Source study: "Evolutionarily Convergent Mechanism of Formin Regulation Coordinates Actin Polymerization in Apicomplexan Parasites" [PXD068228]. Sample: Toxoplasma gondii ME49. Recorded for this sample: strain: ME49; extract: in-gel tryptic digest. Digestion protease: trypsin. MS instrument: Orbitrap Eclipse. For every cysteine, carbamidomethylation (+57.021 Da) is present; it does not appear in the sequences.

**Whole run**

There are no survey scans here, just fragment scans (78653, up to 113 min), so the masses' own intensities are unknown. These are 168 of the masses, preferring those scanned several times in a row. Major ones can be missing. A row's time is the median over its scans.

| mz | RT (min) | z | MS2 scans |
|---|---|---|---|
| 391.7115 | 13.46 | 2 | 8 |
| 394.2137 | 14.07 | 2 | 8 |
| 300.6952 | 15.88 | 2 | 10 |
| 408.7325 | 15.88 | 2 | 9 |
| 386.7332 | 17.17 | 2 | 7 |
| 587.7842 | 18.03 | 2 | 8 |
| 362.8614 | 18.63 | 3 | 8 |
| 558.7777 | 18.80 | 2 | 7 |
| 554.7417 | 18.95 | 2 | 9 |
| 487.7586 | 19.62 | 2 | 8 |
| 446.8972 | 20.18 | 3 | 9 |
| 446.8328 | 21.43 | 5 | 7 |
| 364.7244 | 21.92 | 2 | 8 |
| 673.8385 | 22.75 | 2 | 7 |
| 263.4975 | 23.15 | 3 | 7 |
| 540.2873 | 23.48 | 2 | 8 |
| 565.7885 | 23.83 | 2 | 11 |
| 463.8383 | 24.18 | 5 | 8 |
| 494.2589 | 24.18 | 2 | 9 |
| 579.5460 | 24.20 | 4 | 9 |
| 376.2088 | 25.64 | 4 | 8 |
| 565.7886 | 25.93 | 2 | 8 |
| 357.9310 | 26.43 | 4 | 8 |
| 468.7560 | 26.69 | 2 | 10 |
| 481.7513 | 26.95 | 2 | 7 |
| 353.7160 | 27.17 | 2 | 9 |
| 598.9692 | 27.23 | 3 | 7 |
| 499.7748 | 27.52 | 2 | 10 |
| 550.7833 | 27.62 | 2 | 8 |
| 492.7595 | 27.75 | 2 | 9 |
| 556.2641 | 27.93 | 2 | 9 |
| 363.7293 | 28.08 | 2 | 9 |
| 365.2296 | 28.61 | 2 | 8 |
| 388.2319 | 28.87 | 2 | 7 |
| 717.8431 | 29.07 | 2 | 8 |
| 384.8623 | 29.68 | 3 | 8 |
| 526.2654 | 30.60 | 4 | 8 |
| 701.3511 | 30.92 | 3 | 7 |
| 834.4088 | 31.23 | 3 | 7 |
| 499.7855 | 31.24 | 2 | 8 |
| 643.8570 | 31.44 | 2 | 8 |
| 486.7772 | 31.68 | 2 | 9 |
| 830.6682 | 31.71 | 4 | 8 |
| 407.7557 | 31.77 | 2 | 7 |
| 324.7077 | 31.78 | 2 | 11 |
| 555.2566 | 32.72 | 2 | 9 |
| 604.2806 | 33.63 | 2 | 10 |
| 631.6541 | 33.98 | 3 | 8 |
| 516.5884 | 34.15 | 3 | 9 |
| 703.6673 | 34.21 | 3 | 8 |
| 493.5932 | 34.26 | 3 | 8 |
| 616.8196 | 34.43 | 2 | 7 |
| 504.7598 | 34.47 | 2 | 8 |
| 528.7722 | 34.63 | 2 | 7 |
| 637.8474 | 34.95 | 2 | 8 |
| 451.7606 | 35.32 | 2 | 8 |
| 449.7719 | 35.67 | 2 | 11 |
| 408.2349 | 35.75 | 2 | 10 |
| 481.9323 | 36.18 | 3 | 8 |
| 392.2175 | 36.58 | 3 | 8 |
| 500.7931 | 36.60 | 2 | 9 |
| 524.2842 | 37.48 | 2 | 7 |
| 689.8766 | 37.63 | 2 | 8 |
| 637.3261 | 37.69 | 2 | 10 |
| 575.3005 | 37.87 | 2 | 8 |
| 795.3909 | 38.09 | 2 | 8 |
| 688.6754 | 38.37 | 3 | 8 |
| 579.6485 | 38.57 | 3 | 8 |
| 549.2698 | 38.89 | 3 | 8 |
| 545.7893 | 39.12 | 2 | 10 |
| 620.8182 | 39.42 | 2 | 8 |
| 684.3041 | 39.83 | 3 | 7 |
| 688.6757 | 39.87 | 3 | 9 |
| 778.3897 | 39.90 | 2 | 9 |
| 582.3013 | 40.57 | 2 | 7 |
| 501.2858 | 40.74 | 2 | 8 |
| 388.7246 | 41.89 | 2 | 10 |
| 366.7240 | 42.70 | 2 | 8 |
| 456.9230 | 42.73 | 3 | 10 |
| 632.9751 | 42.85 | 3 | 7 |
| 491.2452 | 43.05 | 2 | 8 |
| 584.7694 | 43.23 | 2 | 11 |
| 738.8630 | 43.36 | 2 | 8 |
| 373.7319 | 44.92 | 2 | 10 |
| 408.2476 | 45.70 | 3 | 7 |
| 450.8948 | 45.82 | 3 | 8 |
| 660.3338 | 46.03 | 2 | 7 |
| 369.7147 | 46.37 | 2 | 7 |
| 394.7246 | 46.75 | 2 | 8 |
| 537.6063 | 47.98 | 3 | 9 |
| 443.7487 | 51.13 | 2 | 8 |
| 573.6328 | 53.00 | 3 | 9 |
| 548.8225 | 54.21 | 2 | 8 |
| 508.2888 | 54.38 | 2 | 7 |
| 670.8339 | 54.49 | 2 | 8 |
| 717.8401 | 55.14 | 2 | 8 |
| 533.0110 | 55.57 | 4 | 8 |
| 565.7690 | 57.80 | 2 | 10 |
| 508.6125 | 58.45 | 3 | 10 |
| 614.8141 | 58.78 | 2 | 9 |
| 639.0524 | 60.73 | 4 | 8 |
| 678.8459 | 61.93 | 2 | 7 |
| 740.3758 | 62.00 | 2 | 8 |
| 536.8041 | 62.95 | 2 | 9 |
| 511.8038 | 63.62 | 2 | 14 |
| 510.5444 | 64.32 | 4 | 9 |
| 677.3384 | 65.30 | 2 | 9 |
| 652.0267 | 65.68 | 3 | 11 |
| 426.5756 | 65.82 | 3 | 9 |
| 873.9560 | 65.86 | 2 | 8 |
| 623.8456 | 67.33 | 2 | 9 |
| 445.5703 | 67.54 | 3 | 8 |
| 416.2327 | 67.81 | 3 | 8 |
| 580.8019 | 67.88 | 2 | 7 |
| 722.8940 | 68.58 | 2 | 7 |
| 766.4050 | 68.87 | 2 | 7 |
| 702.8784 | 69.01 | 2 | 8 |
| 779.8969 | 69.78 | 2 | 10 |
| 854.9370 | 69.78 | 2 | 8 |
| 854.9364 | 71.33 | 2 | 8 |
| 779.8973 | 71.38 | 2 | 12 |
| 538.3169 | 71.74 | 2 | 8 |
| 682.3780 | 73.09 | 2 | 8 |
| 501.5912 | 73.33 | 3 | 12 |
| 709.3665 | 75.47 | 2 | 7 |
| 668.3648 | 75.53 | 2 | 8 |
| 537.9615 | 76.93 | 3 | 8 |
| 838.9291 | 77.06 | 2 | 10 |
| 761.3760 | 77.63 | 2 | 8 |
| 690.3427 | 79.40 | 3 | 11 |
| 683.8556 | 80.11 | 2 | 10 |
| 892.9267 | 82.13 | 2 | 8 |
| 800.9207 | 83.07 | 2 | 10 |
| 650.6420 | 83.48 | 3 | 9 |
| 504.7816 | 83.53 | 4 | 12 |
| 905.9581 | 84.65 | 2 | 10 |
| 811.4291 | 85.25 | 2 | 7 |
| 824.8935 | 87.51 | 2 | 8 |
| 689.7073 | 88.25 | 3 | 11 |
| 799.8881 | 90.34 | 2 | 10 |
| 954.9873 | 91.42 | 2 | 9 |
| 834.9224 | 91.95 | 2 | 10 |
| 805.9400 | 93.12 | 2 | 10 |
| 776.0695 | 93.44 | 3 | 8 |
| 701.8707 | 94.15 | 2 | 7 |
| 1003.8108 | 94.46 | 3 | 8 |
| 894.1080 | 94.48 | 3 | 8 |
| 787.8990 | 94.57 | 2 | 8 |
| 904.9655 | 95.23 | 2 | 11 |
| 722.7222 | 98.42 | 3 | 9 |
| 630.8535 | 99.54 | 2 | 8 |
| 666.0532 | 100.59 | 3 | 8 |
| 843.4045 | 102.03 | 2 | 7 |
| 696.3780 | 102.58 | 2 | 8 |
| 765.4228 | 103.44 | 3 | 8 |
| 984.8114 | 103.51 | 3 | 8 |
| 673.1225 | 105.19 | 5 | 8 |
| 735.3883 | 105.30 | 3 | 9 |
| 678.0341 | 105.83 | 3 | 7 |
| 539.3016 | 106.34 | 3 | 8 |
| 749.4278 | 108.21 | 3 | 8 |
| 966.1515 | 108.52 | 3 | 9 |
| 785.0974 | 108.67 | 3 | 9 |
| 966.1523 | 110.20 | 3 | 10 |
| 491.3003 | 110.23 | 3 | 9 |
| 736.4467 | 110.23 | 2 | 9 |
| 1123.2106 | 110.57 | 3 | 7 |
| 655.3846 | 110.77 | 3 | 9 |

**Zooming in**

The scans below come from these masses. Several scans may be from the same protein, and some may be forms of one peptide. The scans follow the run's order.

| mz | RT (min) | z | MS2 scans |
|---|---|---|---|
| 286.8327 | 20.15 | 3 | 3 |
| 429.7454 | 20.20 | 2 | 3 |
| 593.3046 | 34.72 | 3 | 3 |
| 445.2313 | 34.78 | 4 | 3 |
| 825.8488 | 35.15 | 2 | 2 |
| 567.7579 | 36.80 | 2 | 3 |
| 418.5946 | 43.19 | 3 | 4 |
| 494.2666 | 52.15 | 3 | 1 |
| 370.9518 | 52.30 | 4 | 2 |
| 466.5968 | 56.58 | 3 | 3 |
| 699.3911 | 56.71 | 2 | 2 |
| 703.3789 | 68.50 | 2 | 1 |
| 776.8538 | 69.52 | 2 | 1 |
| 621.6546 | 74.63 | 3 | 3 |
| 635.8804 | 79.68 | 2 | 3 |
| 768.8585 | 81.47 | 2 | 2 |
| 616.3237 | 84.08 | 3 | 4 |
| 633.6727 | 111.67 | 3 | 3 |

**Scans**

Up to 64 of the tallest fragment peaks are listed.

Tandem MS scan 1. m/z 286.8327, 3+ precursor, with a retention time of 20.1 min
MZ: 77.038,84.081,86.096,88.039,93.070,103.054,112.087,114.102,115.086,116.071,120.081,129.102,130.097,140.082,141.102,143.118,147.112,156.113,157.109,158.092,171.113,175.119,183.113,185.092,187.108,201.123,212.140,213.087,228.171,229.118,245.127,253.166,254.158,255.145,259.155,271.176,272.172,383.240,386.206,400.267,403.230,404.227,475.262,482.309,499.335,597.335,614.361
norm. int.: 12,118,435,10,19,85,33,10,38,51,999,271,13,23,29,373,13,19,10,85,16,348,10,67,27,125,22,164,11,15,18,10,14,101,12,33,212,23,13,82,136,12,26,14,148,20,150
Peptide call: FPDVKPR
Posterior probability: 99%
Protein: Cell-cycle-associated protein kinase GSK, putative (TGME49_265330, A0A125YY77)
Assigned peaks:
immonium F: 120.081
y1: 175.119
y2: 272.172
int(PD): 213.087
y5: 614.361
y4: 499.335
immonium K-NH3: 84.081
y2-NH3: 255.145
y1-NH3: 158.092
y3: 400.267
int(PD-CO): 185.092
immonium R-NH3: 112.087
y3-NH3: 383.240
y5-NH3: 597.335
b2: 245.127
y4-NH3: 482.309
int(VK): 228.171
immonium D: 88.039
y1-H2O: 157.109

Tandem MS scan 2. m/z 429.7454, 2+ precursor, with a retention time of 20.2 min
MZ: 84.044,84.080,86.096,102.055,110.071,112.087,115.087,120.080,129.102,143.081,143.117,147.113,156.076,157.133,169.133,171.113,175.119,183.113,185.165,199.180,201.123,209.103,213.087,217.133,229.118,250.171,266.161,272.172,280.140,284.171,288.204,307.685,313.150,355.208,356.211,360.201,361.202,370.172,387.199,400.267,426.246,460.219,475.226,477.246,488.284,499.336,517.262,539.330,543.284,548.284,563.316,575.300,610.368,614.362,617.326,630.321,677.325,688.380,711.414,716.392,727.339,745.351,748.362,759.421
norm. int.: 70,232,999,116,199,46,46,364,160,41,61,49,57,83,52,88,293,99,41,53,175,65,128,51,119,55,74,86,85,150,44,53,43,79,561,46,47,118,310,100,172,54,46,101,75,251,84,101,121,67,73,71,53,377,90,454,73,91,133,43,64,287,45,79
Same neutral mass as scan 1, in a different charge state and at about the same time. Shared peaks include scan 1's y1, y2, y3, y4 and y5.
Peptide call: FPDVKPR
Posterior probability: 99%
Protein: Cell-cycle-associated protein kinase GSK, putative (TGME49_265330, A0A125YY77)
Assigned peaks:
y6++: 356.211
y5: 614.362
immonium F: 120.080
y1: 175.119
y4: 499.336
immonium K-NH3: 84.080
y6: 711.414
y3: 400.267
y2: 272.172
y4++: 250.171
y5++: 307.685
a2: 217.133
immonium R-NH3: 112.087

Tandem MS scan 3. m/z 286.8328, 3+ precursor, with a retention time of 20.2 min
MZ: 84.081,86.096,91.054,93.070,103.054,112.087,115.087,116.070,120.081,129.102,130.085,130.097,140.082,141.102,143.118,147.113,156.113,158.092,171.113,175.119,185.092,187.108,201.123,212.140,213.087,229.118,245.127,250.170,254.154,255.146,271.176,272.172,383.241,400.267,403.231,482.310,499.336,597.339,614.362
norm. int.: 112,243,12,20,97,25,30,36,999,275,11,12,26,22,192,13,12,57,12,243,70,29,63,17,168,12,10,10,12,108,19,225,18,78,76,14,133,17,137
The same precursor as scan 1 and at about the same time. Recurring here: that scan's b2, y1, y2, y3, y4 and y5.
Peptide call: FPDVKPR
Posterior probability: 99%
Protein: Cell-cycle-associated protein kinase GSK, putative (TGME49_265330, A0A125YY77)
Assigned peaks:
immonium F: 120.081
y1: 175.119
y2: 272.172
int(PD): 213.087
y5: 614.362
y4: 499.336
immonium K-NH3: 84.081
y2-NH3: 255.146
y3: 400.267
int(PD-CO): 185.092
y1-NH3: 158.092
immonium R-NH3: 112.087
y3-NH3: 383.241
y5-NH3: 597.339
y4-NH3: 482.310
y4++: 250.170
b2: 245.127

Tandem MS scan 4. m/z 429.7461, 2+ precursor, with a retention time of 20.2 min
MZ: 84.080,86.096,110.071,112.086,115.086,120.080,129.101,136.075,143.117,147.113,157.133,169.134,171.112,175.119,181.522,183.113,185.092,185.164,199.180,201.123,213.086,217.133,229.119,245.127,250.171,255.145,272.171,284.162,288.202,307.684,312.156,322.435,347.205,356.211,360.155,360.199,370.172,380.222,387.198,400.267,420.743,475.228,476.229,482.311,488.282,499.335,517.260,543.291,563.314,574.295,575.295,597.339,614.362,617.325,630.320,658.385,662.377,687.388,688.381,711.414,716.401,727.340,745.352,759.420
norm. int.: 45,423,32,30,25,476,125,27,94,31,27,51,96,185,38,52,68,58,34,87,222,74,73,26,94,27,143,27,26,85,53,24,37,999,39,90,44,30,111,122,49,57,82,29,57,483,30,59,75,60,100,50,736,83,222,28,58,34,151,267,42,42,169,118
The same neutral mass as scan 3, at another charge and at about the same time. Recurring here: that scan's b2, y1, y2, y3, y4, y4++ and y5.
Peptide call: FPDVKPR
Posterior probability: 99%
Protein: Cell-cycle-associated protein kinase GSK, putative (TGME49_265330, A0A125YY77)
Assigned peaks:
y6++: 356.211
y5: 614.362
y4: 499.335
immonium F: 120.080
y6: 711.414
int(PD): 213.086
y1: 175.119
y2: 272.171
y3: 400.267
y4++: 250.171
y5++: 307.684
a2: 217.133
int(PD-CO): 185.092
int(PDV): 312.156
y5-NH3: 597.339
prec-H2O++: 420.743
immonium K-NH3: 84.080
b3: 360.155
y6-H2O++: 347.205
immonium R-NH3: 112.086
y4-NH3: 482.311
y2-NH3: 255.145
b2: 245.127

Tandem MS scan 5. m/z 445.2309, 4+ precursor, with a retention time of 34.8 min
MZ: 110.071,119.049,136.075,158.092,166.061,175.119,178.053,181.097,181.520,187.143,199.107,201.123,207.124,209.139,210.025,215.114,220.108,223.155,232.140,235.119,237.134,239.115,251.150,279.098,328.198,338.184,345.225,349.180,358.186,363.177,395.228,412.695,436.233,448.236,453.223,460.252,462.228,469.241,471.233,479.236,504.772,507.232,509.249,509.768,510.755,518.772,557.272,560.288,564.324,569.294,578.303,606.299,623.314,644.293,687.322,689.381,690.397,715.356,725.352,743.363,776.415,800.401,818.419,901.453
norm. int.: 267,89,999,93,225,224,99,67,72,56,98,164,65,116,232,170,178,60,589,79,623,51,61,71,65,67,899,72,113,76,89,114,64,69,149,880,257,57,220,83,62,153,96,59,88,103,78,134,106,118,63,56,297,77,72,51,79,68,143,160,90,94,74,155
Peptide call: VHTGNPHPTLTYDIGR
Posterior probability: 99%
Protein: Cell-cycle-associated protein kinase GSK, putative (TGME49_265330, A0A125YY77)
Assigned peaks:
immonium Y: 136.075
y3: 345.225
y4: 460.252
b2: 237.134
y2: 232.140
y5: 623.314
immonium H: 110.071
b9-H2O++: 462.228
y1: 175.119
b9++: 471.233
y2-NH3: 215.114
b7: 743.363
b7-H2O: 725.352
b11-H2O++: 569.294
a2: 209.139
b10-H2O++: 518.772
int(PT): 199.107
b5: 509.249
y1-NH3: 158.092
int(PH): 235.119
b7-H2O++: 363.177
int(YD): 279.098
int(PT-H2O): 181.097
b3: 338.184
y3-NH3: 328.198
int(PH-CO): 207.124
b11++: 578.303
y9-NH3++: 509.768
b6: 606.299
int(HT): 239.115

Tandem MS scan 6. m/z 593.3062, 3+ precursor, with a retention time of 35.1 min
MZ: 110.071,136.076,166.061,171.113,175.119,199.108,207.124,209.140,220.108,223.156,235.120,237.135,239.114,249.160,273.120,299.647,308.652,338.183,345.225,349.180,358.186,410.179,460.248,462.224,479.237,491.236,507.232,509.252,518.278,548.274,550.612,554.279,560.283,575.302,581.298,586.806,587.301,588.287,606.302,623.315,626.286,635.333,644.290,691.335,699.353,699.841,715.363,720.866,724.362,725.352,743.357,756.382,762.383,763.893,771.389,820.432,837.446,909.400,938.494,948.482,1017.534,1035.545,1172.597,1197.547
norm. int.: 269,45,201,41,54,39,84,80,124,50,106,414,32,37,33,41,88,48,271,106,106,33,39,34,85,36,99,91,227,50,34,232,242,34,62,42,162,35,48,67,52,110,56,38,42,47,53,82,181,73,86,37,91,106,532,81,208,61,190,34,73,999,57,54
Same neutral mass as scan 5, at another charge and at about the same time. Shared peaks include scan 5's b3, b5, b6, b7, y1, y3, y4 and y5.
Peptide call: VHTGNPHPTLTYDIGR
Posterior probability: 99%
Protein: Cell-cycle-associated protein kinase GSK, putative (TGME49_265330, A0A125YY77)
Assigned peaks:
y9: 1035.545
y14++: 771.389
b2: 237.135
y3: 345.225
immonium H: 110.071
y15+++: 560.283
y9++: 518.278
y7: 837.446
y8: 938.494
y6: 724.362
prec-H2O+++: 587.301
y11++: 635.333
int(PH): 235.120
b5: 509.252
y14-H2O++: 762.383
b7: 743.357
int(PH-CO): 207.124
y13++: 720.866
a2: 209.140
b7-H2O: 725.352
y9-H2O: 1017.534
y5: 623.315
y10: 1172.597
y1: 175.119
a7: 715.363
b3: 338.183
b6: 606.302
immonium Y: 136.076
y10++: 586.806
int(IG): 171.113
y4: 460.248
int(PT): 199.108
int(PTLTYD): 691.335
b5-H2O: 491.236
b6-H2O: 588.287
b9-H2O++: 462.224
int(TGN): 273.120
int(HTGN): 410.179
int(HT): 239.114

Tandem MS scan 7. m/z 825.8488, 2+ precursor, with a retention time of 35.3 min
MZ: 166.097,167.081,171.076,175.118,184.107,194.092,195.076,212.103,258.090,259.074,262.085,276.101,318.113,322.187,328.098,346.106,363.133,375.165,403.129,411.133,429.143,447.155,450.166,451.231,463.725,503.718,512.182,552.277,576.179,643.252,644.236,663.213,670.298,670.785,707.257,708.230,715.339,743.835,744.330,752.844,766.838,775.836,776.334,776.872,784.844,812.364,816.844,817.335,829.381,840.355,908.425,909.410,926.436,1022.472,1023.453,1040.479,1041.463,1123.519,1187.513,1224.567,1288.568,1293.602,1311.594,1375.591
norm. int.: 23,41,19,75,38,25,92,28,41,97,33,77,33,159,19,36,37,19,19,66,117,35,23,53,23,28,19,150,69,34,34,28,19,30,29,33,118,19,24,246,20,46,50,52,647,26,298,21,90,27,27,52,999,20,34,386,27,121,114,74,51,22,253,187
Peptide call: QM(ox)STM(ox)NPNYTEFR
Posterior probability: 99%
Protein: Cell-cycle-associated protein kinase GSK, putative (TGME49_265330, A0A125YY77)
Assigned peaks:
y7: 926.436
y8: 1040.479
prec-H2O++: 816.844
y11-CH4SO: 1311.594
y11: 1375.591
y2: 322.187
y4: 552.277
y9-CH4SO: 1123.519
y5: 715.339
y9: 1187.513
b2-NH3: 259.074
y6: 829.381
b2: 276.101
y1: 175.118
y10-CH4SO: 1224.567
y3: 451.231
y7-NH3: 909.410
y10: 1288.568
b2-H2O: 258.090
b3: 363.133
b3-NH3: 346.106
b4-NH3: 447.155
y8-NH3: 1023.453
b6-NH3: 708.230
int(M(ox)N): 262.085
b2-CH4SO: 212.103
y7-H2O: 908.425
y6-NH3: 812.364
int(STM(ox)N): 450.166
y7++: 463.725
prec-NH3++: 817.335
y8-H2O: 1022.472
int(PNY): 375.165

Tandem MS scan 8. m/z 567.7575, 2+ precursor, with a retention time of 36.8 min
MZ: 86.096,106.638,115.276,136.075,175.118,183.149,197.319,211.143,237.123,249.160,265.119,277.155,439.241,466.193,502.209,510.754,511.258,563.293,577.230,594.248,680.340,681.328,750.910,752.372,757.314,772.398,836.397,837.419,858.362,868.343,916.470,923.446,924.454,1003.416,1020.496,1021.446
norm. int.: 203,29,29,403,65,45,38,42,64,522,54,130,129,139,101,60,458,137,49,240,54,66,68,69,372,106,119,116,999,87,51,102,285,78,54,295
Peptide call: LYTYQMCR
Posterior probability: 99%
Protein: Cell-cycle-associated protein kinase GSK, putative (TGME49_265330, A0A125YY77)
Assigned peaks:
y6: 858.362
a2: 249.160
immonium Y: 136.075
y5: 757.314
y4: 594.248
immonium L/I: 86.096
y3: 466.193
b2: 277.155
y7-H2O++: 502.209
y7-H2O: 1003.416
y1: 175.118
int(YT-CO): 237.123
int(YT): 265.119
y4-NH3: 577.230

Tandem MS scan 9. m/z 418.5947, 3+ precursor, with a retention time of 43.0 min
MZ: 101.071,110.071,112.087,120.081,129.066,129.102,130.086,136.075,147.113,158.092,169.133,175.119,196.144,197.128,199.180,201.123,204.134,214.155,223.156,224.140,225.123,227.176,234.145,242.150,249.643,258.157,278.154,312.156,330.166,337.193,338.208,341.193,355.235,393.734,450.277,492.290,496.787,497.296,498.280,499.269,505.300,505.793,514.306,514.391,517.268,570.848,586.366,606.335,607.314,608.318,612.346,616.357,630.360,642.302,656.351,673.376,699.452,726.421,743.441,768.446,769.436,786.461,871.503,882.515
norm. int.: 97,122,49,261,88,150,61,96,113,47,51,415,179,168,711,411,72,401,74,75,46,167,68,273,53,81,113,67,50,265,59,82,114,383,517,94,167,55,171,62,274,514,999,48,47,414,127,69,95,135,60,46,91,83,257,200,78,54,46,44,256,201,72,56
Peptide call: IIQILGTPSRR
Posterior probability: 99%
Protein: Cell-cycle-associated protein kinase GSK, putative (TGME49_265330, A0A125YY77)
Assigned peaks:
y9++: 514.306
a2: 199.180
y8++: 450.277
y9-NH3++: 505.793
y1: 175.119
y10++: 570.848
int(IQ-CO): 214.155
y7++: 393.734
y9-H2O++: 505.300
int(IQ): 242.150
y6++: 337.193
y6-NH3: 656.351
y7-NH3: 769.436
y7: 786.461
y6: 673.376
y4-NH3: 498.280
b2: 227.176
b3: 355.235
immonium Q: 101.071
int(PSR): 341.193
y4++: 258.157
b3-NH3: 338.208
y8-NH3: 882.515
y4-H2O: 497.296
y4-NH3++: 249.643
immonium R-NH3: 112.087
y1-NH3: 158.092
y5: 616.357
y7-H2O: 768.446

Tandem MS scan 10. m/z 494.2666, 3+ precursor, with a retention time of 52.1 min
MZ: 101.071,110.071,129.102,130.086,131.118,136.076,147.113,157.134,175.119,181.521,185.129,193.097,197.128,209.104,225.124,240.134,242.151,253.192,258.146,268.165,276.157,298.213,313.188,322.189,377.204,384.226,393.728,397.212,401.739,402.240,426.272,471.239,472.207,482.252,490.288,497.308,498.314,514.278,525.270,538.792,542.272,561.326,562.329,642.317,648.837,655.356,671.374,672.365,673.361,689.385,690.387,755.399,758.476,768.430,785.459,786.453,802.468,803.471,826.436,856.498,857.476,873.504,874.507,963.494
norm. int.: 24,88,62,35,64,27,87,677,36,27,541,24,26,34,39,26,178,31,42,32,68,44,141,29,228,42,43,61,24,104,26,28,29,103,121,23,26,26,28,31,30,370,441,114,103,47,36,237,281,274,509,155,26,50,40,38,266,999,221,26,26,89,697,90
Peptide call: ALGYLHALGICHR
Posterior probability: 99%
Protein: Cell-cycle-associated protein kinase GSK, putative (TGME49_265330, A0A125YY77)
Assigned peaks:
a2: 157.134
b2: 185.129
y7: 826.436
b3: 242.151
y6: 755.399
y5: 642.317
y11++: 648.837
y8++: 482.252
y8: 963.494
immonium H: 110.071
b6: 655.356
y1: 175.119
y9++: 538.792
y3: 472.207
int(LHA): 322.189
int(GYLH): 471.239
immonium Y: 136.076

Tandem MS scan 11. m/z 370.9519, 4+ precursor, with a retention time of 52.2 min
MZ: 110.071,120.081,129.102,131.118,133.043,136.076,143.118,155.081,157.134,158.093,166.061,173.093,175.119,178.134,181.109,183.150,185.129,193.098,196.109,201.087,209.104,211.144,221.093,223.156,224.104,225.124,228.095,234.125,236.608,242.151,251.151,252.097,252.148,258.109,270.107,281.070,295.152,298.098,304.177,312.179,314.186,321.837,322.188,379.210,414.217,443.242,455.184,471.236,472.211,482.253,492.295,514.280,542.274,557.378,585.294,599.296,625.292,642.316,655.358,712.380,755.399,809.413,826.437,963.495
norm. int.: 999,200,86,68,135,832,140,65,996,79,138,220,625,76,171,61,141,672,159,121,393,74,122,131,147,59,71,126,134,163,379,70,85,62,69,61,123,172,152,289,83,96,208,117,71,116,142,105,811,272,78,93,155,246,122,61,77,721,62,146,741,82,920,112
The same neutral mass as scan 10, in a different charge state and at about the same time. The peaks in common include scan 10's b6, y1, y3, y5, y6, y7, y8 and y8++.
Peptide call: ALGYLHALGICHR
Posterior probability: 99%
Protein: Cell-cycle-associated protein kinase GSK, putative (TGME49_265330, A0A125YY77)
Assigned peaks:
immonium H: 110.071
a2: 157.134
y7: 826.437
immonium Y: 136.076
y3: 472.211
y6: 755.399
y5: 642.316
int(GY-CO): 193.098
y1: 175.119
int(HA): 209.104
int(LH): 251.151
y2: 312.179
y8++: 482.253
int(LHA): 322.188
int(CH): 298.098
int(HA-CO): 181.109
b3: 242.151
y3-NH3: 455.184
b2: 185.129
immonium C(cam): 133.043
y3++: 236.608
int(LH-CO): 223.156
y2-NH3: 295.152
int(GY): 221.093
y4: 585.294
int(HALG): 379.210
y8: 963.495
int(GYLH): 471.236
y8+++: 321.837
y7-NH3: 809.413
y1-NH3: 158.093
y5-NH3: 625.292
y3-NH3++: 228.095
int(YLH): 414.217
b6: 655.358

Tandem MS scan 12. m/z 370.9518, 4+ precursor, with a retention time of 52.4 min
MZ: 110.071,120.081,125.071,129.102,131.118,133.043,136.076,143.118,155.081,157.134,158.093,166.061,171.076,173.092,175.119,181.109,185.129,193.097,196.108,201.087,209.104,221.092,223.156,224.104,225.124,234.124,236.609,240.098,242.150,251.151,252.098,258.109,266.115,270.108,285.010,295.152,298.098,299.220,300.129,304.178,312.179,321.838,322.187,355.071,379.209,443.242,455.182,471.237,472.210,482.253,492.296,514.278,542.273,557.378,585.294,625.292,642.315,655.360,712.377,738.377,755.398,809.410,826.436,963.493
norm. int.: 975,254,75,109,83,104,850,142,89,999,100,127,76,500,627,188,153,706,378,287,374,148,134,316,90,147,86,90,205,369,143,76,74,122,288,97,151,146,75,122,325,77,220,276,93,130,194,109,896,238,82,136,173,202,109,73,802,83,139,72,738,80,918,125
The same neutral mass as scan 10, in a different charge state and at about the same time. Recurring here: scan 10's b6, y1, y3, y5, y6, y7, y8 and y8++.
Peptide call: ALGYLHALGICHR
Posterior probability: 99%
Protein: Cell-cycle-associated protein kinase GSK, putative (TGME49_265330, A0A125YY77)
Assigned peaks:
a2: 157.134
immonium H: 110.071
y7: 826.436
y3: 472.210
immonium Y: 136.076
y5: 642.315
y6: 755.398
int(GY-CO): 193.097
y1: 175.119
int(HA): 209.104
int(LH): 251.151
y2: 312.179
y8++: 482.253
int(LHA): 322.187
b3: 242.150
y3-NH3: 455.182
int(HA-CO): 181.109
b2: 185.129
int(CH): 298.098
int(GY): 221.092
int(LH-CO): 223.156
y8: 963.493
int(GYLH): 471.237
y4: 585.294
immonium C(cam): 133.043
y1-NH3: 158.093
y2-NH3: 295.152
int(HALG): 379.209
y3++: 236.609
b6: 655.360
y7-NH3: 809.410
y8+++: 321.838
y5-NH3: 625.292
y6-NH3: 738.377

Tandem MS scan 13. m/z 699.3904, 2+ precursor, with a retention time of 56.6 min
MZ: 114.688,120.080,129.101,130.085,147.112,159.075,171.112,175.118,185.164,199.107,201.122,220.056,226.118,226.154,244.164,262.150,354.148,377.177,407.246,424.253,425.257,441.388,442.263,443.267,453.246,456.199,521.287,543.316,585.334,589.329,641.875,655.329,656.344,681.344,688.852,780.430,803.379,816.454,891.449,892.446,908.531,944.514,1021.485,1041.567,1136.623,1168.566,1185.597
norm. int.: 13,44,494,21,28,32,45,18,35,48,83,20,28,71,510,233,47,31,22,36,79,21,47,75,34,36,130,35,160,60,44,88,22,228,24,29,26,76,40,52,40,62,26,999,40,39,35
Peptide call: DIKPQNLLVDSR
Posterior probability: 99%
Protein: Cell-cycle-associated protein kinase GSK, putative (TGME49_265330, A0A125YY77)
Assigned peaks:
y9: 1041.567
y2: 262.150
y10++: 585.334
y9++: 521.287
a2: 201.122
y7: 816.454
int(KP): 226.154
y8: 944.514
y5: 589.329
y11++: 641.875
b10: 1136.623
int(PQNL): 453.246
y3: 377.177
int(PQ): 226.118
y1: 175.118

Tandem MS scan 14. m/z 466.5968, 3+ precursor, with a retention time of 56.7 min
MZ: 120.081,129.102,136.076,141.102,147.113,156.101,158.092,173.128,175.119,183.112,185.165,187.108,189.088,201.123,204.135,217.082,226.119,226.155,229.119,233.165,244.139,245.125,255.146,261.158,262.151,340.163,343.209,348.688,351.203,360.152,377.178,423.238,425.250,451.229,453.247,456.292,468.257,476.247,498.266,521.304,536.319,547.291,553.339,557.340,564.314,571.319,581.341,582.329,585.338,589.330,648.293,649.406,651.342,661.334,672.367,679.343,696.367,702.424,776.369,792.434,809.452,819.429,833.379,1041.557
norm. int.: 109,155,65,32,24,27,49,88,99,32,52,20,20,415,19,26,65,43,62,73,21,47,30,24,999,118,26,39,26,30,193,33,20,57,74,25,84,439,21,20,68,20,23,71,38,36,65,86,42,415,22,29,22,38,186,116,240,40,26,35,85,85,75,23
The same neutral mass as scan 13, in a different charge state and at about the same time. The peaks in common include scan 13's y1, y2, y3, y5 and y10++.
Peptide call: DIKPQNLLVDSR
Posterior probability: 99%
Protein: Cell-cycle-associated protein kinase GSK, putative (TGME49_265330, A0A125YY77)
Assigned peaks:
y2: 262.151
y4: 476.247
y5: 589.330
a2: 201.123
b6: 696.367
y3: 377.178
int(PQN): 340.163
b6-NH3: 679.343
y1: 175.119
b5: 582.329
b7: 809.452
int(KPQN): 468.257
int(PQNL): 453.247
int(PQ): 226.119
b2: 229.119
y1-NH3: 158.092
y2-NH3: 245.125
int(KP): 226.155
y10++: 585.338
b6++: 348.688
b5-H2O: 564.314
y5-H2O: 571.319
y3-NH3: 360.152
y2-H2O: 244.139

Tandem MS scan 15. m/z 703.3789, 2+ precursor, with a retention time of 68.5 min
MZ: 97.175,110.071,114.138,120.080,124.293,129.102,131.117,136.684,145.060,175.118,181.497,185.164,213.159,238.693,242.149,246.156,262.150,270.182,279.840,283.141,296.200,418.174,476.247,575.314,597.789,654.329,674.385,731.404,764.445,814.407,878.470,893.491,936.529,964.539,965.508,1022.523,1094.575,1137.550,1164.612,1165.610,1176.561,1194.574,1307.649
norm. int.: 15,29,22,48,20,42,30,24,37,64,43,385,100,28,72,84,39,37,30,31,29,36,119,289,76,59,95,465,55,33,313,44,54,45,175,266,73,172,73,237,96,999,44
Peptide call: VLGNGSFGVVTEAR
Posterior probability: 99%
Protein: Cell-cycle-associated protein kinase GSK, putative (TGME49_265330, A0A125YY77)
Assigned peaks:
y7: 731.404
a2: 185.164
y8: 878.470
y5: 575.314
y10: 1022.523
y9: 965.508
y4: 476.247
b2: 213.159
y12-NH3: 1176.561
y6: 674.385
y2: 246.156
y1: 175.118
immonium F: 120.080
int(GS): 145.060
b3: 270.182
b9-NH3: 814.407

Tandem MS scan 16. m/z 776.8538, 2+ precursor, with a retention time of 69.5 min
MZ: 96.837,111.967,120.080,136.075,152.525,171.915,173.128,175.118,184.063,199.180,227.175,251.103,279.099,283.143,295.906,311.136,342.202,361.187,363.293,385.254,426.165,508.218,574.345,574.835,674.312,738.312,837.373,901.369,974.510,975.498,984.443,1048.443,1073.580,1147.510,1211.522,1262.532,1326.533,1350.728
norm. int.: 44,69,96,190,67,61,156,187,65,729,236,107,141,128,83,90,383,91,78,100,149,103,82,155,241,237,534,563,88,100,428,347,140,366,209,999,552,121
Peptide call: LIDYFYTEM(ox)GER
Posterior probability: 99%
Protein: Cell-cycle-associated protein kinase GSK, putative (TGME49_265330, A0A125YY77)
Assigned peaks:
y10-CH4SO: 1262.532
a2: 199.180
y7: 901.369
y10: 1326.533
y7-CH4SO: 837.373
y8-CH4SO: 984.443
b3: 342.202
y9-CH4SO: 1147.510
y8: 1048.443
y6-CH4SO: 674.312
y6: 738.312
b2: 227.175
y9: 1211.522
immonium Y: 136.075
y1: 175.118
int(DYF): 426.165
int(DY): 279.099
int(DY-CO): 251.103
y4: 508.218
immonium F: 120.080
y3: 361.187

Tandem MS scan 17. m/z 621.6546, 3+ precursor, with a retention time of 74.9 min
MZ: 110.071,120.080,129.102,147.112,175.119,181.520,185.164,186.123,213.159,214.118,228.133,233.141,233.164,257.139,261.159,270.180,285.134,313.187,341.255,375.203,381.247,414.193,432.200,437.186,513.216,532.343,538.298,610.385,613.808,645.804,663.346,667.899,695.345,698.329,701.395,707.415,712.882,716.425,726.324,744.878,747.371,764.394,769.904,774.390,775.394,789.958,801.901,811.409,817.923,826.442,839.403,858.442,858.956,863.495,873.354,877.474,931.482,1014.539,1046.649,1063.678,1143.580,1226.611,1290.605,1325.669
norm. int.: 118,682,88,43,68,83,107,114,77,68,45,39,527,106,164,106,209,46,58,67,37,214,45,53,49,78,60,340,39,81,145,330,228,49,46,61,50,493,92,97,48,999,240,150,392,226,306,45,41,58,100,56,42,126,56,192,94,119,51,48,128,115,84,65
Peptide call: FLNVVM(ox)EHIPETVYR
Posterior probability: 99%
Protein: Cell-cycle-associated protein kinase GSK, putative (TGME49_265330, A0A125YY77)
Assigned peaks:
y6: 764.394
immonium F: 120.080
a2: 233.164
y13++: 801.901
y13-CH4SO++: 769.904
y11++: 695.345
y7: 877.474
b2: 261.159
y11-CH4SO++: 663.346
y9: 1143.580
y8: 1014.539
immonium H: 110.071
y10-CH4SO: 1226.611
int(NV-CO): 186.123
y12++: 744.878
y10: 1290.605
y10++: 645.804
y1: 175.119
int(NV): 214.118
b3: 375.203
y4: 538.298
y14-CH4SO++: 826.442
y14++: 858.442
y12-CH4SO++: 712.882
int(VM(ox)EH): 513.216
y6-NH3: 747.371
int(NVV): 313.187
int(LN): 228.133
y10-CH4SO++: 613.808

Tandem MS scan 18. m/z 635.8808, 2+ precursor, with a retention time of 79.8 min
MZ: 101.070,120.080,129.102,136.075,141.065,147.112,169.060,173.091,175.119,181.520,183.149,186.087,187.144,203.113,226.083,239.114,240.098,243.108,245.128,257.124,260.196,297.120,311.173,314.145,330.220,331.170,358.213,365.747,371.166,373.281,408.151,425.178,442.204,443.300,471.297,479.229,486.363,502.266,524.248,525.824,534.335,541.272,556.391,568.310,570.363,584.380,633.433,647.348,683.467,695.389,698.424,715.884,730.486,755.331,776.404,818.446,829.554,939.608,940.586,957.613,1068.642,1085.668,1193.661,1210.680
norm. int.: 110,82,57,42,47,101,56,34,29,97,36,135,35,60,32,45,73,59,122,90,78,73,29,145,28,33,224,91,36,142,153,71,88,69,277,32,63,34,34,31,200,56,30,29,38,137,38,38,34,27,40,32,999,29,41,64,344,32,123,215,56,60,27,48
Peptide call: ANQQVPFILIK
Posterior probability: 99%
Protein: Cell-cycle-associated protein kinase GSK, putative (TGME49_265330, A0A125YY77)
Assigned peaks:
y6: 730.486
y7: 829.554
int(PFIL): 471.297
int(PFI): 358.213
y8: 957.613
b3: 314.145
y3: 373.281
int(PFILI): 584.380
b2: 186.087
y8-NH3: 940.586
int(PF): 245.128
immonium Q: 101.070
y1: 147.112
y6++: 365.747
int(QQ): 257.124
b4: 442.204
immonium F: 120.080
y2: 260.196
b3-NH3: 297.120
b4-NH3: 425.178
y4: 486.363
y9: 1085.668
int(NQ): 243.108
y1-H2O: 129.102
b2-NH3: 169.060
b5: 541.272
y9-NH3: 1068.642
y5: 633.433
int(NQQ): 371.166
b5-NH3: 524.248

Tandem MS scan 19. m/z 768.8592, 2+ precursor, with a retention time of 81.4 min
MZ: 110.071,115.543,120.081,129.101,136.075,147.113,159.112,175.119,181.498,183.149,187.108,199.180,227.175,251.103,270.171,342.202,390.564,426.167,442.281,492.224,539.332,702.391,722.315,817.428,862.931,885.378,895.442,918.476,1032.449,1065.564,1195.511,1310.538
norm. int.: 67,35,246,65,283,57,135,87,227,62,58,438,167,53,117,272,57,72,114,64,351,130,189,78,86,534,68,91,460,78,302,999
Against scan 16, the neutral mass is about 15.99 Da lighter. The peaks in common include scan 16's b2, b3 and y1. Moved by the same mass: that scan's y4 to 492.224, y6 to 722.315, y7 to 885.378, y8 to 1032.449, y9 to 1195.511.
Peptide call: LIDYFYTEMGER
Posterior probability: 99%
Protein: Cell-cycle-associated protein kinase GSK, putative (TGME49_265330, A0A125YY77)
Assigned peaks:
y10: 1310.538
y7: 885.378
y8: 1032.449
a2: 199.180
y9: 1195.511
immonium Y: 136.075
b3: 342.202
immonium F: 120.081
y6: 722.315
b2: 227.175
y1: 175.119
int(DYF): 426.167
y4: 492.224

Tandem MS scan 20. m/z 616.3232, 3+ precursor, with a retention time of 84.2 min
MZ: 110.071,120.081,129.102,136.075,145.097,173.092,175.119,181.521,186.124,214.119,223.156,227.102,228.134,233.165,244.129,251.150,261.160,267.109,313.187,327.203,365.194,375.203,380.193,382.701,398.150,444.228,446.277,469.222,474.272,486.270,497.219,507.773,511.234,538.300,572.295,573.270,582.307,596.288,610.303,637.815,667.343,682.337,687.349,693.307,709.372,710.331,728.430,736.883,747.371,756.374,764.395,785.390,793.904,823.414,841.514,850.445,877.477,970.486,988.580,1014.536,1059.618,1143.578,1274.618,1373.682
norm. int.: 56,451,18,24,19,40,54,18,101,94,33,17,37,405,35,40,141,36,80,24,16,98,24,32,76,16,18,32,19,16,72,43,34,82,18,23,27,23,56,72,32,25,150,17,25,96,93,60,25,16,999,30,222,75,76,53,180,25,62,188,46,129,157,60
Against scan 17, this peptide measures about 15.99 Da lighter. Recurring here: that scan's b2, b3, y1, y4, y6, y7, y8 and y9. Shifted by that mass, divided by the ion's charge: scan 17's y10 to 1274.618, y10++ to 637.815, y11++ to 687.349, y12++ to 736.883, y13++ to 793.904.
Peptide call: FLNVVMEHIPETVYR
Posterior probability: 99%
Protein: Cell-cycle-associated protein kinase GSK, putative (TGME49_265330, A0A125YY77)
Assigned peaks:
y6: 764.395
immonium F: 120.081
a2: 233.165
y13++: 793.904
y8: 1014.536
y7: 877.477
y10: 1274.618
y11++: 687.349
b2: 261.160
y9: 1143.578
int(NV-CO): 186.124
b3: 375.203
int(NV): 214.119
y4: 538.300
int(NVV): 313.187
int(MEH): 398.150
y10++: 637.815
int(VMEH): 497.219
y12++: 736.883
y11: 1373.682
immonium H: 110.071
y1: 175.119
y14++: 850.445
y8++: 507.773
int(HI): 251.150
int(LN): 228.134
int(EH): 267.109
int(MEHI): 511.234
int(HI-CO): 223.156
y6++: 382.701
y5: 667.343
y13-NH3++: 785.390
b8: 970.486
y6-NH3: 747.371
immonium Y: 136.075
int(EHI): 380.193
int(LNV): 327.203
b4: 474.272
y9++: 572.295
a4: 446.277
int(PE): 227.102
int(NVVM): 444.228
Probably mixed in: TAAFLLPTLER, charge 2, m/z 616.36; its peaks: b2 173.092, b3 244.129, y6 728.430, y7 841.514, y8 988.580, y9 1059.618

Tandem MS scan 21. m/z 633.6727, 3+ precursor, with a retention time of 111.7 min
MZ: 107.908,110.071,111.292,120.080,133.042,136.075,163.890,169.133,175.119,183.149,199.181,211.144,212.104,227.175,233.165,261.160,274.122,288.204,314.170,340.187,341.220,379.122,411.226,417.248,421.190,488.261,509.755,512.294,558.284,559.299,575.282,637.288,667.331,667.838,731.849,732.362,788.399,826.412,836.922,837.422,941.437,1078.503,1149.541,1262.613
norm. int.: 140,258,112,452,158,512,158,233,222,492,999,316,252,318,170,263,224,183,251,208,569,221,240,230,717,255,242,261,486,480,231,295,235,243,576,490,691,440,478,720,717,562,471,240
Peptide call: LLPLEALAHDFFDELR
Posterior probability: 99%
Protein: Cell-cycle-associated protein kinase GSK, putative (TGME49_265330, A0A125YY77)
Assigned peaks:
a2: 199.181
y14++ isotope: 837.422
y7: 941.437
y13++: 788.399
y12++: 731.849
y8: 1078.503
int(LP-CO): 183.149
y14+++: 558.284
y14++: 836.922
y9: 1149.541
immonium F: 120.080
y6: 826.412
b2: 227.175
int(LP): 211.144
immonium H: 110.071
int(LEA): 314.170
y11++ isotope: 667.838
y10: 1262.613
int(PLEA): 411.226
y11++: 667.331
y3: 417.248
y1: 175.119
int(PLE): 340.187
y2: 288.204

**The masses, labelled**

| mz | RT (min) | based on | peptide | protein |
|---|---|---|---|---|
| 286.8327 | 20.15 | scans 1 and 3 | FPDVKPR | Cell-cycle-associated protein kinase GSK, putative (A0A125YY77) |
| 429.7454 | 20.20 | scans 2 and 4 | FPDVKPR | Cell-cycle-associated protein kinase GSK, putative (A0A125YY77) |
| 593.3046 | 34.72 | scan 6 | VHTGNPHPTLTYDIGR | Cell-cycle-associated protein kinase GSK, putative (A0A125YY77) |
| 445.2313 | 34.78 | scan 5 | VHTGNPHPTLTYDIGR | Cell-cycle-associated protein kinase GSK, putative (A0A125YY77) |
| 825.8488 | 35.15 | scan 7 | QM(ox)STM(ox)NPNYTEFR | Cell-cycle-associated protein kinase GSK, putative (A0A125YY77) |
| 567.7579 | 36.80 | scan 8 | LYTYQMCR | Cell-cycle-associated protein kinase GSK, putative (A0A125YY77) |
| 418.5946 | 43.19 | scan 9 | IIQILGTPSRR | Cell-cycle-associated protein kinase GSK, putative (A0A125YY77) |
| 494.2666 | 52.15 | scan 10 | ALGYLHALGICHR | Cell-cycle-associated protein kinase GSK, putative (A0A125YY77) |
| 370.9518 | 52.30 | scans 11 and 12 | ALGYLHALGICHR | Cell-cycle-associated protein kinase GSK, putative (A0A125YY77) |
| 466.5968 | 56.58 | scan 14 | DIKPQNLLVDSR | Cell-cycle-associated protein kinase GSK, putative (A0A125YY77) |
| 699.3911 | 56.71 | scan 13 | DIKPQNLLVDSR | Cell-cycle-associated protein kinase GSK, putative (A0A125YY77) |
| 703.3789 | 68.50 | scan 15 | VLGNGSFGVVTEAR | Cell-cycle-associated protein kinase GSK, putative (A0A125YY77) |
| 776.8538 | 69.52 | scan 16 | LIDYFYTEM(ox)GER | Cell-cycle-associated protein kinase GSK, putative (A0A125YY77) |
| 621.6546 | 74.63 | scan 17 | FLNVVM(ox)EHIPETVYR | Cell-cycle-associated protein kinase GSK, putative (A0A125YY77) |
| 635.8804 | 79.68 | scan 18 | ANQQVPFILIK | Cell-cycle-associated protein kinase GSK, putative (A0A125YY77) |
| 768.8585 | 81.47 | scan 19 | LIDYFYTEMGER | Cell-cycle-associated protein kinase GSK, putative (A0A125YY77) |
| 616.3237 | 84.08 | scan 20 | FLNVVMEHIPETVYR | Cell-cycle-associated protein kinase GSK, putative (A0A125YY77) |
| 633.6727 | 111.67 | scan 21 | LLPLEALAHDFFDELR | Cell-cycle-associated protein kinase GSK, putative (A0A125YY77) |

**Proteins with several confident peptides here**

- Scans 1, 2, 3, 4, 5, 6, 7, 8, 9, 10, 11, 12, 13, 14, 15, 16, 17, 18, 19, 20 and 21: 12 peptides of Cell-cycle-associated protein kinase GSK, putative (TGME49_265330, A0A125YY77). These scans cover residues 36-65, 103-114, 122-136, 144-187, 264-294 and 333-348 of its 394 residues.